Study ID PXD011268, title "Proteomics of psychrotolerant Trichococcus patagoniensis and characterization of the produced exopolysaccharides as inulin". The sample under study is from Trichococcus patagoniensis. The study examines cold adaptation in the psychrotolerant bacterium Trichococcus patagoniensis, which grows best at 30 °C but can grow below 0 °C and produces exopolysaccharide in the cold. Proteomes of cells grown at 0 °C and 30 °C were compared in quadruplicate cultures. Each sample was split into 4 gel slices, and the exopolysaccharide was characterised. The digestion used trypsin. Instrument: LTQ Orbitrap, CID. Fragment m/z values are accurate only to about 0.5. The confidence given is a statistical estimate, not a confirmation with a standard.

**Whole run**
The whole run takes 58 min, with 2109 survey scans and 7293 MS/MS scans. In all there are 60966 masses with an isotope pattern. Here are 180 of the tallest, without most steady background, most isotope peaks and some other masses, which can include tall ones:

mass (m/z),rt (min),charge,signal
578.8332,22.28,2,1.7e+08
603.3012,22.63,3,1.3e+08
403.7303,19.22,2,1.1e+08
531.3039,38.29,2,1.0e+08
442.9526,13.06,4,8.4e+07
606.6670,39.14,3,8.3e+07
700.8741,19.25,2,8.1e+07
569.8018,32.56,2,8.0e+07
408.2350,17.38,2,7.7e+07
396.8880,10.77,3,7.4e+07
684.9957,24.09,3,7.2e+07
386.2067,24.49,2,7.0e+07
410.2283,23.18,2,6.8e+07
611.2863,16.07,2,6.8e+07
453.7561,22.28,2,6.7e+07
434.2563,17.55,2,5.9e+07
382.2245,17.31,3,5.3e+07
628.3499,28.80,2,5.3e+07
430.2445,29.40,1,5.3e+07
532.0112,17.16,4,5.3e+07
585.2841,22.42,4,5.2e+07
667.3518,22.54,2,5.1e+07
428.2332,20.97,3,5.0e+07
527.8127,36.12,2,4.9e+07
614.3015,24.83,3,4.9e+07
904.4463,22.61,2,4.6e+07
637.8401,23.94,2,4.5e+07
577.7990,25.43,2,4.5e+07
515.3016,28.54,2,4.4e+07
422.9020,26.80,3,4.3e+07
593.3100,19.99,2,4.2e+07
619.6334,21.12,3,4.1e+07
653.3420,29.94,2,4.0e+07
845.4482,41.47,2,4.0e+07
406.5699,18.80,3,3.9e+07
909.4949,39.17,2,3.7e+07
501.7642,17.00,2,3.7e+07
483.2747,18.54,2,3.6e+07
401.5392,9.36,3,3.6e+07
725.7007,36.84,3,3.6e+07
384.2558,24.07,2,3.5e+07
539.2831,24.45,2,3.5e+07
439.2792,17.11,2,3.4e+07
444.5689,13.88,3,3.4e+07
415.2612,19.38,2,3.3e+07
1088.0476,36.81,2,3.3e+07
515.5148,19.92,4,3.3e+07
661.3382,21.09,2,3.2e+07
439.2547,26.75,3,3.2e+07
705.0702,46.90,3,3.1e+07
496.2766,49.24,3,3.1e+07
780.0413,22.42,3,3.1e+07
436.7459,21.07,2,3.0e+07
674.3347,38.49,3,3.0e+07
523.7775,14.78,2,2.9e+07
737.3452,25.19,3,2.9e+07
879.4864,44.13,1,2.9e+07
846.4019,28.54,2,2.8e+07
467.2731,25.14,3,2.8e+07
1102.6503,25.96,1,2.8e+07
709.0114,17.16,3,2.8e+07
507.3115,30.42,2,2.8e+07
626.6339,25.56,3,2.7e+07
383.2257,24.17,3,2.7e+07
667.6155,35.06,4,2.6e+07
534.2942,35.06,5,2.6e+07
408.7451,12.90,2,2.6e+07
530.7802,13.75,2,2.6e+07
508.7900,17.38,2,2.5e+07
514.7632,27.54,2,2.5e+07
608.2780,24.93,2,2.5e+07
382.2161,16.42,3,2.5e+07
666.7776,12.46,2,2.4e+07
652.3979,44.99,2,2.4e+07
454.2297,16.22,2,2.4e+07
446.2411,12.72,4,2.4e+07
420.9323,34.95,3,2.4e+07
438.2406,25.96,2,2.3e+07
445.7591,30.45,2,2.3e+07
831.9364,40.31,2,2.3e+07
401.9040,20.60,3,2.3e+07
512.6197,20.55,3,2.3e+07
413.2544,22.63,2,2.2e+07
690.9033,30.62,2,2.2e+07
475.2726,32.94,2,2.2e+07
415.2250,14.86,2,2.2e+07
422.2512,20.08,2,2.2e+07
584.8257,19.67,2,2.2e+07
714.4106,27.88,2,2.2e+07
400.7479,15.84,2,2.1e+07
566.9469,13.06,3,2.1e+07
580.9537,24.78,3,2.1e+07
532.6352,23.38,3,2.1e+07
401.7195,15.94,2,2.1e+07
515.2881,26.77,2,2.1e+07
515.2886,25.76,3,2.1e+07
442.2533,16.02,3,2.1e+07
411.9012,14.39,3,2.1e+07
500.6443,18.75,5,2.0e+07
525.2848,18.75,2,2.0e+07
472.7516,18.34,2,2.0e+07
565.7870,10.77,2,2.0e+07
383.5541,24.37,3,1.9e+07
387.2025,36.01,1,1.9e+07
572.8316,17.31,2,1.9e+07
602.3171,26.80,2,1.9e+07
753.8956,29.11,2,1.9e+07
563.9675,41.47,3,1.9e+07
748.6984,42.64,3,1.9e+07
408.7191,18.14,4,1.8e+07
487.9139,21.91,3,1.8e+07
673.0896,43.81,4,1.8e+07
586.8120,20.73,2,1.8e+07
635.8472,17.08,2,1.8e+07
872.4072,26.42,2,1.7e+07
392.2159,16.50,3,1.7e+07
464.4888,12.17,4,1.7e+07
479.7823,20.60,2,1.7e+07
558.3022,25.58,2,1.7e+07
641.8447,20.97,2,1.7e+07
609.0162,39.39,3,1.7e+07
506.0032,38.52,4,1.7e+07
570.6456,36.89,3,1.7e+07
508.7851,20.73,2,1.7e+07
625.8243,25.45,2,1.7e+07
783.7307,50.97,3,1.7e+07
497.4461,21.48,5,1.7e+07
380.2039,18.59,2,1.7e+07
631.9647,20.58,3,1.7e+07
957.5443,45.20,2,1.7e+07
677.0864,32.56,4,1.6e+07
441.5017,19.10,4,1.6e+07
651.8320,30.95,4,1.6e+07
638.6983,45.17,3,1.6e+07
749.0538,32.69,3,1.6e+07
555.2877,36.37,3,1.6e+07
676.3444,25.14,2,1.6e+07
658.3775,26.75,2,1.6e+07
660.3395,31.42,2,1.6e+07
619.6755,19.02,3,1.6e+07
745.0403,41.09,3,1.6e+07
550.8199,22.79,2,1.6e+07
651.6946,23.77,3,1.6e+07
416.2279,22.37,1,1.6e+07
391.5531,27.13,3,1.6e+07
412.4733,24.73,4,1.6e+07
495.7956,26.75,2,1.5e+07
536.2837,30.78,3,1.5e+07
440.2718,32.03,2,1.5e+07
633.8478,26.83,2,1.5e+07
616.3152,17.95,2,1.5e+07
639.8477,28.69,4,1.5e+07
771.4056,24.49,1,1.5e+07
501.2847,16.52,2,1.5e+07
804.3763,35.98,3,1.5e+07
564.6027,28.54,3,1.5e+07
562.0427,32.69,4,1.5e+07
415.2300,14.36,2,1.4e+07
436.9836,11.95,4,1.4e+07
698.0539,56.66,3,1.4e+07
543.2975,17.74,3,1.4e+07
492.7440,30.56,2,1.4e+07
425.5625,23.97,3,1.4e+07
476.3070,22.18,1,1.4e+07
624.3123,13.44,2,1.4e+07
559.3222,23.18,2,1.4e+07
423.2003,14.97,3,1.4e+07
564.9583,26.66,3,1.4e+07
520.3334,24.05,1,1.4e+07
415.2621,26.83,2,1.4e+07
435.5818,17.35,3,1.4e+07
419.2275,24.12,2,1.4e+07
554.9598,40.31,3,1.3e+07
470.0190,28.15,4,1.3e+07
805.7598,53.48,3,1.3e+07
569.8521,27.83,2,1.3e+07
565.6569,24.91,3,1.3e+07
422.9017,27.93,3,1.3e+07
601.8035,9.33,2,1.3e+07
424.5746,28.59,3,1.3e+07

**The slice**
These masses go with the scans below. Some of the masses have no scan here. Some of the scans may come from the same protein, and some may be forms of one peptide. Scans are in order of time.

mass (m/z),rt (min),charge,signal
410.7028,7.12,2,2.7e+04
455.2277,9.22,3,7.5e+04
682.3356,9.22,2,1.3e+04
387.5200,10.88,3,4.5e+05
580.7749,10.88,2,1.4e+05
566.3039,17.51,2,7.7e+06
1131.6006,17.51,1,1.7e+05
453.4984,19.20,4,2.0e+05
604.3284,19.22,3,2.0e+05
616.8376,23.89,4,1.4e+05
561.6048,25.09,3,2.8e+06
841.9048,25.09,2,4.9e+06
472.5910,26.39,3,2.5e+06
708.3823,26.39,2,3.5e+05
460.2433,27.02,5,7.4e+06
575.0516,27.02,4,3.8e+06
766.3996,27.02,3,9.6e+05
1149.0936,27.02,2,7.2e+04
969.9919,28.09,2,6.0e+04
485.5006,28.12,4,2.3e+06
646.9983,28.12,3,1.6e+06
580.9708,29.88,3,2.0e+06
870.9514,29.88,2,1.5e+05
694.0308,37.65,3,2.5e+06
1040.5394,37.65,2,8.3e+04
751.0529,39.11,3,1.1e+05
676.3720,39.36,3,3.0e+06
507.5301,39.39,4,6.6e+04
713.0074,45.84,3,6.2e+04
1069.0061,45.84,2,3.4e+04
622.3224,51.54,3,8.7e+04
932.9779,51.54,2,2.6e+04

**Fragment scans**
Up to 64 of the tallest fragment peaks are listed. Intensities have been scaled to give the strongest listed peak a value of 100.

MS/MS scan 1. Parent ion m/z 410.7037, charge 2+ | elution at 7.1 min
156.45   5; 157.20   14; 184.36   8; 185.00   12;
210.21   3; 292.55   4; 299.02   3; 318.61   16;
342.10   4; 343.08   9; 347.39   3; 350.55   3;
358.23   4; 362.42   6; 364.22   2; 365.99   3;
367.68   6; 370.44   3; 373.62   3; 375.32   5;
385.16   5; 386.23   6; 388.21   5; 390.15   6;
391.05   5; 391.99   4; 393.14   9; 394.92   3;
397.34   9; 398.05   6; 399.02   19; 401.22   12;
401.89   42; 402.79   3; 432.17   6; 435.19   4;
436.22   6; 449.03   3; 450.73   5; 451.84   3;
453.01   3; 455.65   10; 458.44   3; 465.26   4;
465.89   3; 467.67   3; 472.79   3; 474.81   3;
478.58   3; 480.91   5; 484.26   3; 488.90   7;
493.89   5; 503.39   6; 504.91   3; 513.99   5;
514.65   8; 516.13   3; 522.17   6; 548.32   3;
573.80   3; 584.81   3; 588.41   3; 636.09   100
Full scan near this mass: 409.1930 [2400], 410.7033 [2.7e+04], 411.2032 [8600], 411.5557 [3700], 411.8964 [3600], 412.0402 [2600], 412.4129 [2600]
Peak labels: 522.17: y5, 636.09: y6 +N, 318.61: y6++, 185.00: b2 +AI, 299.02: b3 +N, 516.13: b5 +C[+57.0215]G, 157.20: a2, 401.89: p-H2O++
Best hit: AINC[+57.0215]GASK (almost certain)
From: Argininosuccinate synthase (argG, A0A2T5IMJ8)

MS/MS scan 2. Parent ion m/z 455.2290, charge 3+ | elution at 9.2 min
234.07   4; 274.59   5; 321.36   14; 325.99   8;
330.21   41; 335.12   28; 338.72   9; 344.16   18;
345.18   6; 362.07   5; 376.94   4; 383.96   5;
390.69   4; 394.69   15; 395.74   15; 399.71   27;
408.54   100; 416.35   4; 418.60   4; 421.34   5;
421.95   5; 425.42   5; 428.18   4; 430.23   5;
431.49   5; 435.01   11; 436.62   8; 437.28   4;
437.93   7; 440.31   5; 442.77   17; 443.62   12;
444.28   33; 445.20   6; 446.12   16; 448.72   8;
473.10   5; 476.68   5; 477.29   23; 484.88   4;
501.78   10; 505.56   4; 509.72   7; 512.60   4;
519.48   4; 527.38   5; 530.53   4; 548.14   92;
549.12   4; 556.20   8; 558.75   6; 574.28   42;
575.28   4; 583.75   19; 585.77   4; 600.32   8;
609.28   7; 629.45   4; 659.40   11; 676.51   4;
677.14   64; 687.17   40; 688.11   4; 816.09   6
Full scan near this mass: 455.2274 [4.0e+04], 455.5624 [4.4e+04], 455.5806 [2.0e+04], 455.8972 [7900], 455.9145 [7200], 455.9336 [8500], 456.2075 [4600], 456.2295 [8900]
Peak labels: 234.07: y2 +SK, 362.07: y3 +Q, 477.29: y4 +D, 548.14: y5 +A, 677.14: y6 +E, 446.12: y8++ +TL, 473.10: b5, 687.17: b7 +TL, 408.54: b8++ +E, 444.28: b9++ +A, 501.78: b10++ +D, 330.21: y6-H2O++, 556.20: b6-H2O, 335.12: b7-H2O++, 399.71: b8-H2O++, 600.32: b12-H2O++, 344.16: b7++ or y3-H2O, 574.28: y11++ or b6, 549.12: y5 isotope, 688.11: b7 isotope
Best hit: TDKGATLEADQSK (almost certain)
From: Regulatory protein YycI of two-component signal transduction system YycFG (C8U37_11759, A0A2T5IF49)

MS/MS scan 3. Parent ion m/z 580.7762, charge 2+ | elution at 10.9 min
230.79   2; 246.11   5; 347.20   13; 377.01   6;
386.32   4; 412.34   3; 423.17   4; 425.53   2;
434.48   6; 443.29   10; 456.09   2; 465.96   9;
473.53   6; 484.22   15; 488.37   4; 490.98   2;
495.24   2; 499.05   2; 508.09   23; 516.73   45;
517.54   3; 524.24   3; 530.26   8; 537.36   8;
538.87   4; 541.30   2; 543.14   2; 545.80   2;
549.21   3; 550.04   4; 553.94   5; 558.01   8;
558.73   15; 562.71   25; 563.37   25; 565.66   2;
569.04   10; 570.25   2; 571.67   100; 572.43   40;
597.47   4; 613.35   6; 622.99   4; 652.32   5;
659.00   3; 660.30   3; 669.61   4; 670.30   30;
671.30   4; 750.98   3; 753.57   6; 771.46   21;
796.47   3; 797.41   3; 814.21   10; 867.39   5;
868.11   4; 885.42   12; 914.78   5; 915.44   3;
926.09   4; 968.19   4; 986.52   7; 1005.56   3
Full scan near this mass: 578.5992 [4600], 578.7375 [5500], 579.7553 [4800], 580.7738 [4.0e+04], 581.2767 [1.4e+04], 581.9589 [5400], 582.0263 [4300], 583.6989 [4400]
Peak labels: 246.11: y2 +AR, 347.20: y3 +T, 484.22: y4 +H, 613.35: y5 +E, 670.30: y6 +G, 771.46: y7 +T, 885.42: y8 +N, 443.29: y8++, 516.73: y9++ +F, 814.21: b8, 915.44: b9 +T, 986.52: b10 +A, 652.32: y6-H2O, 867.39: y8-H2O, 530.26: b6-H2O, 660.30: b7-NH3, 571.67: p-H2O++, 671.30: y6 isotope
Best hit: GAFNTGEHTAR (almost certain)
From: Glycosidase (C8U37_104101, A0A2T5INQ6)

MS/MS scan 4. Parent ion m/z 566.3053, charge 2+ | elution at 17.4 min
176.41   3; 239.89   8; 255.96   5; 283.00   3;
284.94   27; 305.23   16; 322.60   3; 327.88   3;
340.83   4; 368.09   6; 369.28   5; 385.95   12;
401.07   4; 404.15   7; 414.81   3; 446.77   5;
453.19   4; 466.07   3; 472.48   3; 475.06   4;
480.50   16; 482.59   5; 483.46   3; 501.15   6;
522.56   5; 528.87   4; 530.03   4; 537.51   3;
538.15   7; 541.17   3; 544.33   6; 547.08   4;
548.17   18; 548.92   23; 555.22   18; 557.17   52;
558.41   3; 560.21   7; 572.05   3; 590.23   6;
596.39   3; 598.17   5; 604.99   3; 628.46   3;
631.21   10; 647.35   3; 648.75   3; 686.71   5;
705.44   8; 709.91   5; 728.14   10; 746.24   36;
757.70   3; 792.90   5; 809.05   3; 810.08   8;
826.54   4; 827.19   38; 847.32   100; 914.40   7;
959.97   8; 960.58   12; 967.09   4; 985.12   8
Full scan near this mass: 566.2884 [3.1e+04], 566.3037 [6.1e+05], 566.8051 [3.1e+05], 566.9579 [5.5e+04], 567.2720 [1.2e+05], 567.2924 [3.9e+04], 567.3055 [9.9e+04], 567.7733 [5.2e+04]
Peak labels: 305.23: y3 +SAK, 404.15: y4 +V, 560.21: y6 +GV, 631.21: y7 +A, 746.24: y8 +D, 847.32: y9 +T, 960.58: y10 +I, 480.50: y10++, 284.94: b3 +GNI, 385.95: b4 +T, 501.15: b5 +D, 572.05: b6 +A, 728.14: b8 +GV, 827.19: b9 +V, 914.40: b10 +S, 985.12: b11 +A, 368.09: b4-H2O, 555.22: b6-NH3, 810.08: b9-NH3, 557.17: p-H2O++
Best hit: GNITDAGVVSAK (almost certain)
From: Argininosuccinate synthase (argG, A0A2T5IMJ8)

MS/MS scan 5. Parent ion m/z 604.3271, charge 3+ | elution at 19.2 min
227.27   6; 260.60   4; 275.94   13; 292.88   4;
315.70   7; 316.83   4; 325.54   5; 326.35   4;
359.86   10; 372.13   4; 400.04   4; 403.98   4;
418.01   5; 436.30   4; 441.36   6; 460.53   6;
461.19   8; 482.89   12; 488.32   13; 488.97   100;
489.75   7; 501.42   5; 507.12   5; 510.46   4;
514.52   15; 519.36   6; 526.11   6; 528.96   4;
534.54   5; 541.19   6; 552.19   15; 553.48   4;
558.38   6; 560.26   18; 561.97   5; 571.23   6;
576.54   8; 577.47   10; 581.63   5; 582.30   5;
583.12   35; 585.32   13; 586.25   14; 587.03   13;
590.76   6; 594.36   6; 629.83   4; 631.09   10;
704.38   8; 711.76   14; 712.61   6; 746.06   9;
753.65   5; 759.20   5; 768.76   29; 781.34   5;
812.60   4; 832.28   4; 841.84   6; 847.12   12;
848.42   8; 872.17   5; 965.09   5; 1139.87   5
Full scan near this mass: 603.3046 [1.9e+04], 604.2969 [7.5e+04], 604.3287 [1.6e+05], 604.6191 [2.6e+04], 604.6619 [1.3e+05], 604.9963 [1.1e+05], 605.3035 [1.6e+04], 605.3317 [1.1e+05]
Relative to scan 4, the neutral mass is about 679.36 Da heavier. The peaks in common include that scan's y4, y6, y7, y8 and y9.
Peak labels: 403.98: y4, 560.26: y6 +GV, 631.09: y7 +A, 746.06: y8 +D, 847.12: y9 +T, 711.76: y14++, 768.76: y15++ +L, 832.28: y16++ +K, 275.94: b2 +M[+15.9949]K, 552.19: b4 +LY, 482.89: b8++, 590.76: b10++ +TD, 704.38: b13++ +AGV, 753.65: b14++ +V
Best hit: M[+15.9949]KLYKGNITDAGVVSAK (almost certain)
From: Argininosuccinate synthase (argG, A0A2T5IMJ8)

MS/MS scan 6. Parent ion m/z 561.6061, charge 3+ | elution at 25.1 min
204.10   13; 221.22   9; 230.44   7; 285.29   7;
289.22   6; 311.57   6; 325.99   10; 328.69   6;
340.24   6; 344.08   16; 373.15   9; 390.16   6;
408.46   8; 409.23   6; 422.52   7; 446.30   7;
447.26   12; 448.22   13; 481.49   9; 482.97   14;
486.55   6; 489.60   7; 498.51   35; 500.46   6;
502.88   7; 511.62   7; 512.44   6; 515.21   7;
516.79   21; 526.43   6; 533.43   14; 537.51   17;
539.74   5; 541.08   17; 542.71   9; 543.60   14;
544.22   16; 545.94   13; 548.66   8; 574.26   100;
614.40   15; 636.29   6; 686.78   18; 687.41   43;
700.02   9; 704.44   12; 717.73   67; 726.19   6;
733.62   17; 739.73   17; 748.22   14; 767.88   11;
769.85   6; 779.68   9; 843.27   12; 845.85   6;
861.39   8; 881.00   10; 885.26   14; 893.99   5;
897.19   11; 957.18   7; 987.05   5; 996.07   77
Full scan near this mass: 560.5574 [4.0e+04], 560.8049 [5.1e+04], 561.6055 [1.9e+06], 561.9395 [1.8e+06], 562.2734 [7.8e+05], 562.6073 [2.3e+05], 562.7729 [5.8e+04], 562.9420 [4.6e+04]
Peak labels: 204.10: y2 +GK, 574.26: y7, 687.41: y8 +I, 344.08: y8++, 843.27: y10 +GV, 717.73: y15++, 897.19: b8, 996.07: b9 +V, 498.51: b9++, 489.60: b9-H2O++
Best hit: FTPGNC[+57.0215]YGVIGANGAGK (almost certain)
From: ATPase subunit of ABC transporter with duplicated ATPase domains (C8U37_1239, A0A2T5IBQ4)

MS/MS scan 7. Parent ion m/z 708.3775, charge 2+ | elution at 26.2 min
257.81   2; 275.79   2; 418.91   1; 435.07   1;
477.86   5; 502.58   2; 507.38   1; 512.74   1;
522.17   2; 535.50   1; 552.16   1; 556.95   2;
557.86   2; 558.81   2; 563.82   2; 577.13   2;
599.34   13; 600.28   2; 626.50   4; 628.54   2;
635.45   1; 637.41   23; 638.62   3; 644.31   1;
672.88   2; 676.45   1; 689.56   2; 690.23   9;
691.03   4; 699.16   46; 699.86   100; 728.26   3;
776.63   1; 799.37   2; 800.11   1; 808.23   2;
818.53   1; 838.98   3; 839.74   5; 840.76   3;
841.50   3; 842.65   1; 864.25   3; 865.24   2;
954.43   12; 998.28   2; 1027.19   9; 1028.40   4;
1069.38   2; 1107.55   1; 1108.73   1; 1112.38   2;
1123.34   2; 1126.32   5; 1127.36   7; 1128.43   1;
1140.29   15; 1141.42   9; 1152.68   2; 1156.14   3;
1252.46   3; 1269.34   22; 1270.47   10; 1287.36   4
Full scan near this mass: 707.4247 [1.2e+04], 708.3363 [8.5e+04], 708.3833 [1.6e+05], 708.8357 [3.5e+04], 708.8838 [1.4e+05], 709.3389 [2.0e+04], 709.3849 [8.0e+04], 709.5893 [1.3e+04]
Peak labels: 599.34: y5, 728.26: y6 +E, 841.50: y7 +L, 954.43: y8 +L, 477.86: y8++, 1287.36: y11 +MSD, 1269.34: b11, 556.95: b5-H2O, 799.37: b7-H2O, 1252.46: b11-NH3, 699.16: p-H2O++, 600.28: y5 isotope, 842.65: y7 isotope, 1270.47: b11 isotope
Best hit: QMSDLLEPQKVK (highly likely)
From: ATPase subunit of ABC transporter with duplicated ATPase domains (C8U37_1239, A0A2T5IBQ4)

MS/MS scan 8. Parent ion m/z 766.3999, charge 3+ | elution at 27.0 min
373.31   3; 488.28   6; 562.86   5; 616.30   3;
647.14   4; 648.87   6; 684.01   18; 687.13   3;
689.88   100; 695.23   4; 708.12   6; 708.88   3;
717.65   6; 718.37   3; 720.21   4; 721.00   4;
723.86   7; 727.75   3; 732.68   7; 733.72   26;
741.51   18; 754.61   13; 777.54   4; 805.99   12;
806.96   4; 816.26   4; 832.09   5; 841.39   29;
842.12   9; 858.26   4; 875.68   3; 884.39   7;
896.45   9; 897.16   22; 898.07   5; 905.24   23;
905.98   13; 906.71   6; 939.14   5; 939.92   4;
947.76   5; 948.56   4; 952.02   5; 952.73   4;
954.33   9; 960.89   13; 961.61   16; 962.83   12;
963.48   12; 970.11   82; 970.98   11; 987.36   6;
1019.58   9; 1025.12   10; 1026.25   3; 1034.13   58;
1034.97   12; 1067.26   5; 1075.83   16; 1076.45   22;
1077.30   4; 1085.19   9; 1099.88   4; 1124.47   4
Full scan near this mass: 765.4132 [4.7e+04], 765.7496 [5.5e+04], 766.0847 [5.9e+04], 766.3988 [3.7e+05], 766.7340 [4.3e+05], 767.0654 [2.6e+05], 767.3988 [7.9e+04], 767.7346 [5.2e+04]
Peak labels: 373.31: y3 +LLK, 648.87: y11++, 741.51: y13++ +GQ, 805.99: y14++ +E, 970.11: y17++ +EQA, 1034.13: y18++ +K, 689.88: y18+++, 733.72: y19+++ +M, 816.26: b7, 1019.58: b18++, 1076.45: b19++ +L, 1025.12: y18-H2O++, 841.39: y15++ or b15++, 896.45: b16-H2O++ or y16-H2O++, 905.24: y16++ or b16++
Best hit: VMKEQAEGQATHEELKDLLK (almost certain)
From: Argininosuccinate synthase (argG, A0A2T5IMJ8)

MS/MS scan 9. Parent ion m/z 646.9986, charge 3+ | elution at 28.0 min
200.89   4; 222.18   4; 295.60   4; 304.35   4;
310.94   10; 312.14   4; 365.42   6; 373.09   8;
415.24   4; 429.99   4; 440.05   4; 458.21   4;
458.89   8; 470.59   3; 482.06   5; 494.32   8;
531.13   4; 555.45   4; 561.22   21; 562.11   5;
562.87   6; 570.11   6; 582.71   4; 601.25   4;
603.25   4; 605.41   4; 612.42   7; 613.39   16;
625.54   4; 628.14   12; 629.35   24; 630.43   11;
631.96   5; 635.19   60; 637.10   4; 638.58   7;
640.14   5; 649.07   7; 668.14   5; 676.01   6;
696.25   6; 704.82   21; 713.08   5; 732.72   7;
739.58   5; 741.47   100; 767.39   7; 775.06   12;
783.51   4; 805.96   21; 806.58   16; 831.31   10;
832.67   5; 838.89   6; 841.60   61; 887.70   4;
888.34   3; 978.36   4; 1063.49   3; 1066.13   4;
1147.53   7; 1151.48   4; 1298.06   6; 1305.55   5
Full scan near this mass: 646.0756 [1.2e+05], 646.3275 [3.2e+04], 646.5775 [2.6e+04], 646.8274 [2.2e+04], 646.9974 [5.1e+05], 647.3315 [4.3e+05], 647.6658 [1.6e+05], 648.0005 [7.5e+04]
Compared with scan 8, this peptide measures about 358.20 Da lighter. The peaks in common include scan 8's y3, y11++, y13++ and y14++. Moved by the same mass: scan 8's b7 to 458.21 (b4 here).
Peak labels: 373.09: y3 +LLK, 494.32: y8++, 562.87: y9++ +H, 613.39: y10++ +T, 649.07: y11++ +A, 713.08: y12++ +Q, 741.47: y13++ +G, 805.96: y14++ +E, 841.60: y15++ +A, 458.21: b4, 310.94: b3-H2O, 696.25: b7-H2O, 1063.49: b10-H2O, 1305.55: b12-H2O, 775.06: b14-H2O++, 831.31: b15-H2O++
Best hit: EQAEGQATHEELKDLLK (almost certain)
From: Argininosuccinate synthase (argG, A0A2T5IMJ8)

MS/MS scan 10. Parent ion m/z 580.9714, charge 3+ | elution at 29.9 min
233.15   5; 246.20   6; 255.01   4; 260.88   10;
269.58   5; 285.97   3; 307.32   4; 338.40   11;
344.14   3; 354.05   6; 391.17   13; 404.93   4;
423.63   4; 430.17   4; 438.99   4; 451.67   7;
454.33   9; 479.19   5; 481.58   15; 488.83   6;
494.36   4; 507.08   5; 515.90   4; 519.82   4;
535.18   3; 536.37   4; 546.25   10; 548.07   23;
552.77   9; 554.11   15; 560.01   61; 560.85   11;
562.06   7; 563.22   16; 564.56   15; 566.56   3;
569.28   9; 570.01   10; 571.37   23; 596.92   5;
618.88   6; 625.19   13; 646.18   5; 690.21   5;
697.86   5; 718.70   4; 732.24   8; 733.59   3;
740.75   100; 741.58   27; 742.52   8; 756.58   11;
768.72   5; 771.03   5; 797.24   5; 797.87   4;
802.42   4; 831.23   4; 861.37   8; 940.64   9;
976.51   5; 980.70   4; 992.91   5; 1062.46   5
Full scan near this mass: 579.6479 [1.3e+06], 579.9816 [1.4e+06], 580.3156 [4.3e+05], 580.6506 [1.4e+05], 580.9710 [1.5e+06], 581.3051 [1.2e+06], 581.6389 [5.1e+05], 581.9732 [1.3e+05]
Peak labels: 980.70: y8, 740.75: y13++, 548.07: b5, 481.58: b9++, 618.88: b11++ +QF, 344.14: b3-H2O, 233.15: a2
Best hit: M[+15.9949]ITVSNVSLQFSDRK (almost certain)
From: ATPase subunit of ABC transporter with duplicated ATPase domains (C8U37_1239, A0A2T5IBQ4)

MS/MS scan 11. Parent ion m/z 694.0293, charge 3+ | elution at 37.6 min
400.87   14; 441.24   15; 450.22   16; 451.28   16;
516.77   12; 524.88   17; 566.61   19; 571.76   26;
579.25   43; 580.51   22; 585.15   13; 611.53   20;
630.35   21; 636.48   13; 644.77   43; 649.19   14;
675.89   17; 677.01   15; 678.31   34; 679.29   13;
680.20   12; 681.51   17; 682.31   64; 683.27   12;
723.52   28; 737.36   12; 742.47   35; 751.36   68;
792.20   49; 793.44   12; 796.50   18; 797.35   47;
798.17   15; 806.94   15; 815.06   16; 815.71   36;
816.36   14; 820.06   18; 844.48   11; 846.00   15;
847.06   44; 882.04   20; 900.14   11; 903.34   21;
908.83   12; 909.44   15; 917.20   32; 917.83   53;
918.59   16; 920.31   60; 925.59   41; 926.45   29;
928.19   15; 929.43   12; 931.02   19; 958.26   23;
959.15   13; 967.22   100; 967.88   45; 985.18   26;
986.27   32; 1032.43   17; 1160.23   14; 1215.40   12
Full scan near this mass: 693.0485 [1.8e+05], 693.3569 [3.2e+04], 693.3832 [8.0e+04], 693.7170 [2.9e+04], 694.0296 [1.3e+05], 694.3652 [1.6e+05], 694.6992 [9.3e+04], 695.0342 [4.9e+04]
Peak labels: 450.22: y4, 579.25: y5 +E, 678.31: y6 +V, 792.20: y7 +N, 920.31: y8 +Q, 524.88: y9++ +Q, 441.24: b5, 1032.43: b10, 516.77: b10++, 644.77: b12++ +QQ, 751.36: b14++ +NV, 815.71: b15++ +E, 844.48: b16++ +G, 917.83: b17++ +F, 967.22: b18++ +V, 742.47: b14-H2O++, 806.94: b15-H2O++, 679.29: y6 isotope
Best hit: KALGAFVDETQQNVEGFVK (almost certain)
From: Argininosuccinate synthase (argG, A0A2T5IMJ8)

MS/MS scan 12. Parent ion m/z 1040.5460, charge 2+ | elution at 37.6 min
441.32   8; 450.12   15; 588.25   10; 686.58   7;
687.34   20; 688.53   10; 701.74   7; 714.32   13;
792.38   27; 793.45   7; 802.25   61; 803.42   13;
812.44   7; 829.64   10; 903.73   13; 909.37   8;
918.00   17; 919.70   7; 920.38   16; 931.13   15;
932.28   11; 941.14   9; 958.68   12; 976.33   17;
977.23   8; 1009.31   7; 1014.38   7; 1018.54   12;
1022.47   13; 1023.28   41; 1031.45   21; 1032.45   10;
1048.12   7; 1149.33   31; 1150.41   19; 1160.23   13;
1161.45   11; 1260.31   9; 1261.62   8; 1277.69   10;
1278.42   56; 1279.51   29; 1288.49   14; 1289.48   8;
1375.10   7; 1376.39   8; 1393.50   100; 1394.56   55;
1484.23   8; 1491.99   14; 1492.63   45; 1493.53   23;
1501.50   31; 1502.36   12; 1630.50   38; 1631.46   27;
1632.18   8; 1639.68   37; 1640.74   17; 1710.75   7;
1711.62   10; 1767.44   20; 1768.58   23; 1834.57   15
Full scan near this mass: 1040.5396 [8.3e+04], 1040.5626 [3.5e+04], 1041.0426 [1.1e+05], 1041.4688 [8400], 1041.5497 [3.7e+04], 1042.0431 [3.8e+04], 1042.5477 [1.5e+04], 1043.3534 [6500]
The same neutral mass as scan 11, at another charge and at about the same time. Recurring here: that scan's b5, b17++, y4, y7 and y8.
Peak labels: 450.12: y4, 792.38: y7 +NVE, 920.38: y8 +Q, 1048.12: y9 +Q, 1149.33: y10 +T, 1278.42: y11 +E, 1393.50: y12 +D, 1492.63: y13 +V, 1639.68: y14 +F, 1710.75: y15 +A, 1767.44: y16 +G, 941.14: y17++ +L, 976.33: y18++ +A, 441.32: b5, 588.25: b6 +F, 687.34: b7 +V, 802.25: b8 +D, 931.13: b9 +E, 1160.23: b11 +TQ, 1288.49: b12 +Q, 701.74: b13++ +N, 1501.50: b14 +V, 1630.50: b15 +E, 1834.57: b17 +GF, 918.00: b17++, 1376.39: y12-NH3, 1014.38: b10-H2O, 1031.45: p-H2O++, 688.53: b7 isotope, 793.45: y7 isotope, 803.42: b8 isotope, 932.28: b9 isotope, 1150.41: y10 isotope, 1279.51: y11 isotope, 1289.48: b12 isotope, 1394.56: y12 isotope, 1493.53: y13 isotope, 1502.36: b14 isotope, 1631.46: b15 isotope, 1640.74: y14 isotope, 1768.58: y16 isotope
Best hit: KALGAFVDETQQNVEGFVK (almost certain)
From: Argininosuccinate synthase (argG, A0A2T5IMJ8)

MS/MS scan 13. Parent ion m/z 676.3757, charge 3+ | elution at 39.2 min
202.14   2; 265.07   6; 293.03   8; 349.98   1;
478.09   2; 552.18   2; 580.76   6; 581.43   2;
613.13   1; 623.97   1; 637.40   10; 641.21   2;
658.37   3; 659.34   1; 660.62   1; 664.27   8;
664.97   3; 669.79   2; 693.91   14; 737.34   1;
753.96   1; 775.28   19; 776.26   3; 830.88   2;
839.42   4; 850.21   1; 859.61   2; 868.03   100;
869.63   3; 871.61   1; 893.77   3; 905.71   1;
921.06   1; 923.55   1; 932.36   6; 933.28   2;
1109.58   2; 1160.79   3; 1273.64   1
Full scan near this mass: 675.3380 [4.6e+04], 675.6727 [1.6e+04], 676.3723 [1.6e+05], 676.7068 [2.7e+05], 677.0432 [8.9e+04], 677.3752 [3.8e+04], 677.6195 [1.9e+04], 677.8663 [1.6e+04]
Peak labels: 1160.79: y11, 580.76: y11++, 637.40: y12++ +L, 693.91: y13++ +L, 775.28: y14++ +Y, 868.03: y16++ +GQ, 293.03: b2 +YE, 641.21: b5 +GQY, 265.07: a2
Best hit: YEGQYLLGTSFARPIIAK (almost certain)
From: Argininosuccinate synthase (argG, A0A2T5IMJ8)

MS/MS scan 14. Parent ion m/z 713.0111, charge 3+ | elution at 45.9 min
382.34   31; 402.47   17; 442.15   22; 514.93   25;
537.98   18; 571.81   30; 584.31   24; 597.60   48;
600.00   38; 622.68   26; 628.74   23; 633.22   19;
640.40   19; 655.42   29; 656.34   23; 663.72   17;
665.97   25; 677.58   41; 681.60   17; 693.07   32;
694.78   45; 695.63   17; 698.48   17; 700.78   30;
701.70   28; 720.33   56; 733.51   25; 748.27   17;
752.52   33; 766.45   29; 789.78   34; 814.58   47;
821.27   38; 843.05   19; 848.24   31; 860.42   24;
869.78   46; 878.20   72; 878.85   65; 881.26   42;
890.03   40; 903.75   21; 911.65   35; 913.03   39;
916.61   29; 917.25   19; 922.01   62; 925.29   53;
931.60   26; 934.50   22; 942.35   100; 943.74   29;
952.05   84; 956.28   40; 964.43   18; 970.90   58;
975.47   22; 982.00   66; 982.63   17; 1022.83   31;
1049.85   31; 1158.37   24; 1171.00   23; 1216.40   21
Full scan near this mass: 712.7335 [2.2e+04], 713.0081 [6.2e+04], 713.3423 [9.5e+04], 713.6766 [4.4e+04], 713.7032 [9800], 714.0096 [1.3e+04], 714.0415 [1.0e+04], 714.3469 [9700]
Peak labels: 633.22: y6, 720.33: y7 +S, 848.24: y8 +Q, 881.26: y15++, 1158.37: b9, 860.42: b14++, 917.25: b15++ +L
Best hit: LYVGNYDFWMQSSQLASK (highly likely)
From: ATPase subunit of ABC transporter with duplicated ATPase domains (C8U37_1239, A0A2T5IBQ4)

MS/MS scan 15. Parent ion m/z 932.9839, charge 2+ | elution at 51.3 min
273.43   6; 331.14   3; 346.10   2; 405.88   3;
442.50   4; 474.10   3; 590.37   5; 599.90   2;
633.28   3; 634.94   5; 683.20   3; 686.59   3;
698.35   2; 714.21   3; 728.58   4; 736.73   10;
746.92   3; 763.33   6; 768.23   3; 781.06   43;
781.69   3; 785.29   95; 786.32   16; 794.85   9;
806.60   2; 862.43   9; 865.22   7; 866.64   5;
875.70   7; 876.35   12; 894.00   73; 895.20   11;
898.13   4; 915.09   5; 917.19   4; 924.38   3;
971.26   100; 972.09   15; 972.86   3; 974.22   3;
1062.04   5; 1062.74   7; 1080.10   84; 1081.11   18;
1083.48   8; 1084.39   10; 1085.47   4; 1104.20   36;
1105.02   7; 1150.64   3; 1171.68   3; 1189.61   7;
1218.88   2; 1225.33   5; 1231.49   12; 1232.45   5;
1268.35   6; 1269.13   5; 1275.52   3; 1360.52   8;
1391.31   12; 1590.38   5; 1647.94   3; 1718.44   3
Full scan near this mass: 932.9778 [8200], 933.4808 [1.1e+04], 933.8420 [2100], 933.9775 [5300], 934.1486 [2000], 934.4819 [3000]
Peak labels: 346.10: y4, 474.10: y5 +Q, 785.29: y8 +PTL, 971.26: y9 +W, 1084.39: y10 +I, 1231.49: y11 +F, 1360.52: y12 +E, 794.85: y14++ +VE, 781.06: b6, 894.00: b7 +I, 1080.10: b8 +W, 1391.31: b11 +PTL, 1590.38: b13 +QA, 768.23: y8-NH3, 876.35: b7-H2O, 736.73: y13-H2O++ or y13-NH3++, 786.32: y8 isotope, 972.09: y9 isotope, 1081.11: b8 isotope, 1085.47: y10 isotope, 1232.45: y11 isotope
Best hit: EFVEEFIWPTLQAGAK (almost certain)
From: Argininosuccinate synthase (argG, A0A2T5IMJ8)

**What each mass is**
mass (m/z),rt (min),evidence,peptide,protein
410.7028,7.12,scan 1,AINC[+57.0215]GASK,argG
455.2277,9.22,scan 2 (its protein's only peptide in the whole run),TDKGATLEADQSK,Regulatory protein YycI of two-component signal transduction system YycFG (A0A2T5IF49) (rests on one peptide)
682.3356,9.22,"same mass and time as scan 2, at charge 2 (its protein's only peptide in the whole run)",TDKGATLEADQSK,Regulatory protein YycI of two-component signal transduction system YycFG (A0A2T5IF49) (rests on one peptide)
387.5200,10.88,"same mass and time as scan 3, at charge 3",GAFNTGEHTAR,Glycosidase (A0A2T5INQ6)
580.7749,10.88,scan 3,GAFNTGEHTAR,Glycosidase (A0A2T5INQ6)
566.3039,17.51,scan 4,GNITDAGVVSAK,argG
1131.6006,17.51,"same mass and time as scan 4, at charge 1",GNITDAGVVSAK,argG
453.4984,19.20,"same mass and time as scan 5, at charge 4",M[+15.9949]KLYKGNITDAGVVSAK,argG
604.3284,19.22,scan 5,M[+15.9949]KLYKGNITDAGVVSAK,argG
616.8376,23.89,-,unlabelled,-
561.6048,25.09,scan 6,FTPGNC[+57.0215]YGVIGANGAGK,ATPase subunit of ABC transporter with duplicated ATPase domains (A0A2T5IBQ4)
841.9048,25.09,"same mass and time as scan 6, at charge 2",FTPGNC[+57.0215]YGVIGANGAGK,ATPase subunit of ABC transporter with duplicated ATPase domains (A0A2T5IBQ4)
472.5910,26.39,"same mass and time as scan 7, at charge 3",QMSDLLEPQKVK,ATPase subunit of ABC transporter with duplicated ATPase domains (A0A2T5IBQ4)
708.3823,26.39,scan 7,QMSDLLEPQKVK,ATPase subunit of ABC transporter with duplicated ATPase domains (A0A2T5IBQ4)
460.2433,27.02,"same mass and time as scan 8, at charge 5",VMKEQAEGQATHEELKDLLK,argG
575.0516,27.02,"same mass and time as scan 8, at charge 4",VMKEQAEGQATHEELKDLLK,argG
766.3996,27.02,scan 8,VMKEQAEGQATHEELKDLLK,argG
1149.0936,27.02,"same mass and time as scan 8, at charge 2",VMKEQAEGQATHEELKDLLK,argG
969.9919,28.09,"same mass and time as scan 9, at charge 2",EQAEGQATHEELKDLLK,argG
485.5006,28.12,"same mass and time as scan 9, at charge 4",EQAEGQATHEELKDLLK,argG
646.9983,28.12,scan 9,EQAEGQATHEELKDLLK,argG
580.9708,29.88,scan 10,M[+15.9949]ITVSNVSLQFSDRK,ATPase subunit of ABC transporter with duplicated ATPase domains (A0A2T5IBQ4)
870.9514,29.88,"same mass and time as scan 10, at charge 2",M[+15.9949]ITVSNVSLQFSDRK,ATPase subunit of ABC transporter with duplicated ATPase domains (A0A2T5IBQ4)
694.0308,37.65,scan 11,KALGAFVDETQQNVEGFVK,argG
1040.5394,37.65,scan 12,KALGAFVDETQQNVEGFVK,argG
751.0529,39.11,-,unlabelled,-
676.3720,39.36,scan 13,YEGQYLLGTSFARPIIAK,argG
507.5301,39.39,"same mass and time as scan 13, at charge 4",YEGQYLLGTSFARPIIAK,argG
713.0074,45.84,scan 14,LYVGNYDFWMQSSQLASK,ATPase subunit of ABC transporter with duplicated ATPase domains (A0A2T5IBQ4)
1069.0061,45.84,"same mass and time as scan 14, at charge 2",LYVGNYDFWMQSSQLASK,ATPase subunit of ABC transporter with duplicated ATPase domains (A0A2T5IBQ4)
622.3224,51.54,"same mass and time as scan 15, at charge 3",EFVEEFIWPTLQAGAK,argG
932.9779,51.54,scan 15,EFVEEFIWPTLQAGAK,argG

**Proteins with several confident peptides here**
- Scans 1, 4, 5, 8, 9, 11, 12, 13 and 15: 8 peptides of Argininosuccinate synthase (argG, A0A2T5IMJ8). These scans cover residues 56-63, 72-105, 329-364 and 400-419 of its 419 residues.
- Scans 6, 7, 10 and 14: 4 peptides of ATPase subunit of ABC transporter with duplicated ATPase domains (C8U37_1239, A0A2T5IBQ4). These scans cover residues 1-15, 24-40, 152-163 and 232-249 of its 544 residues.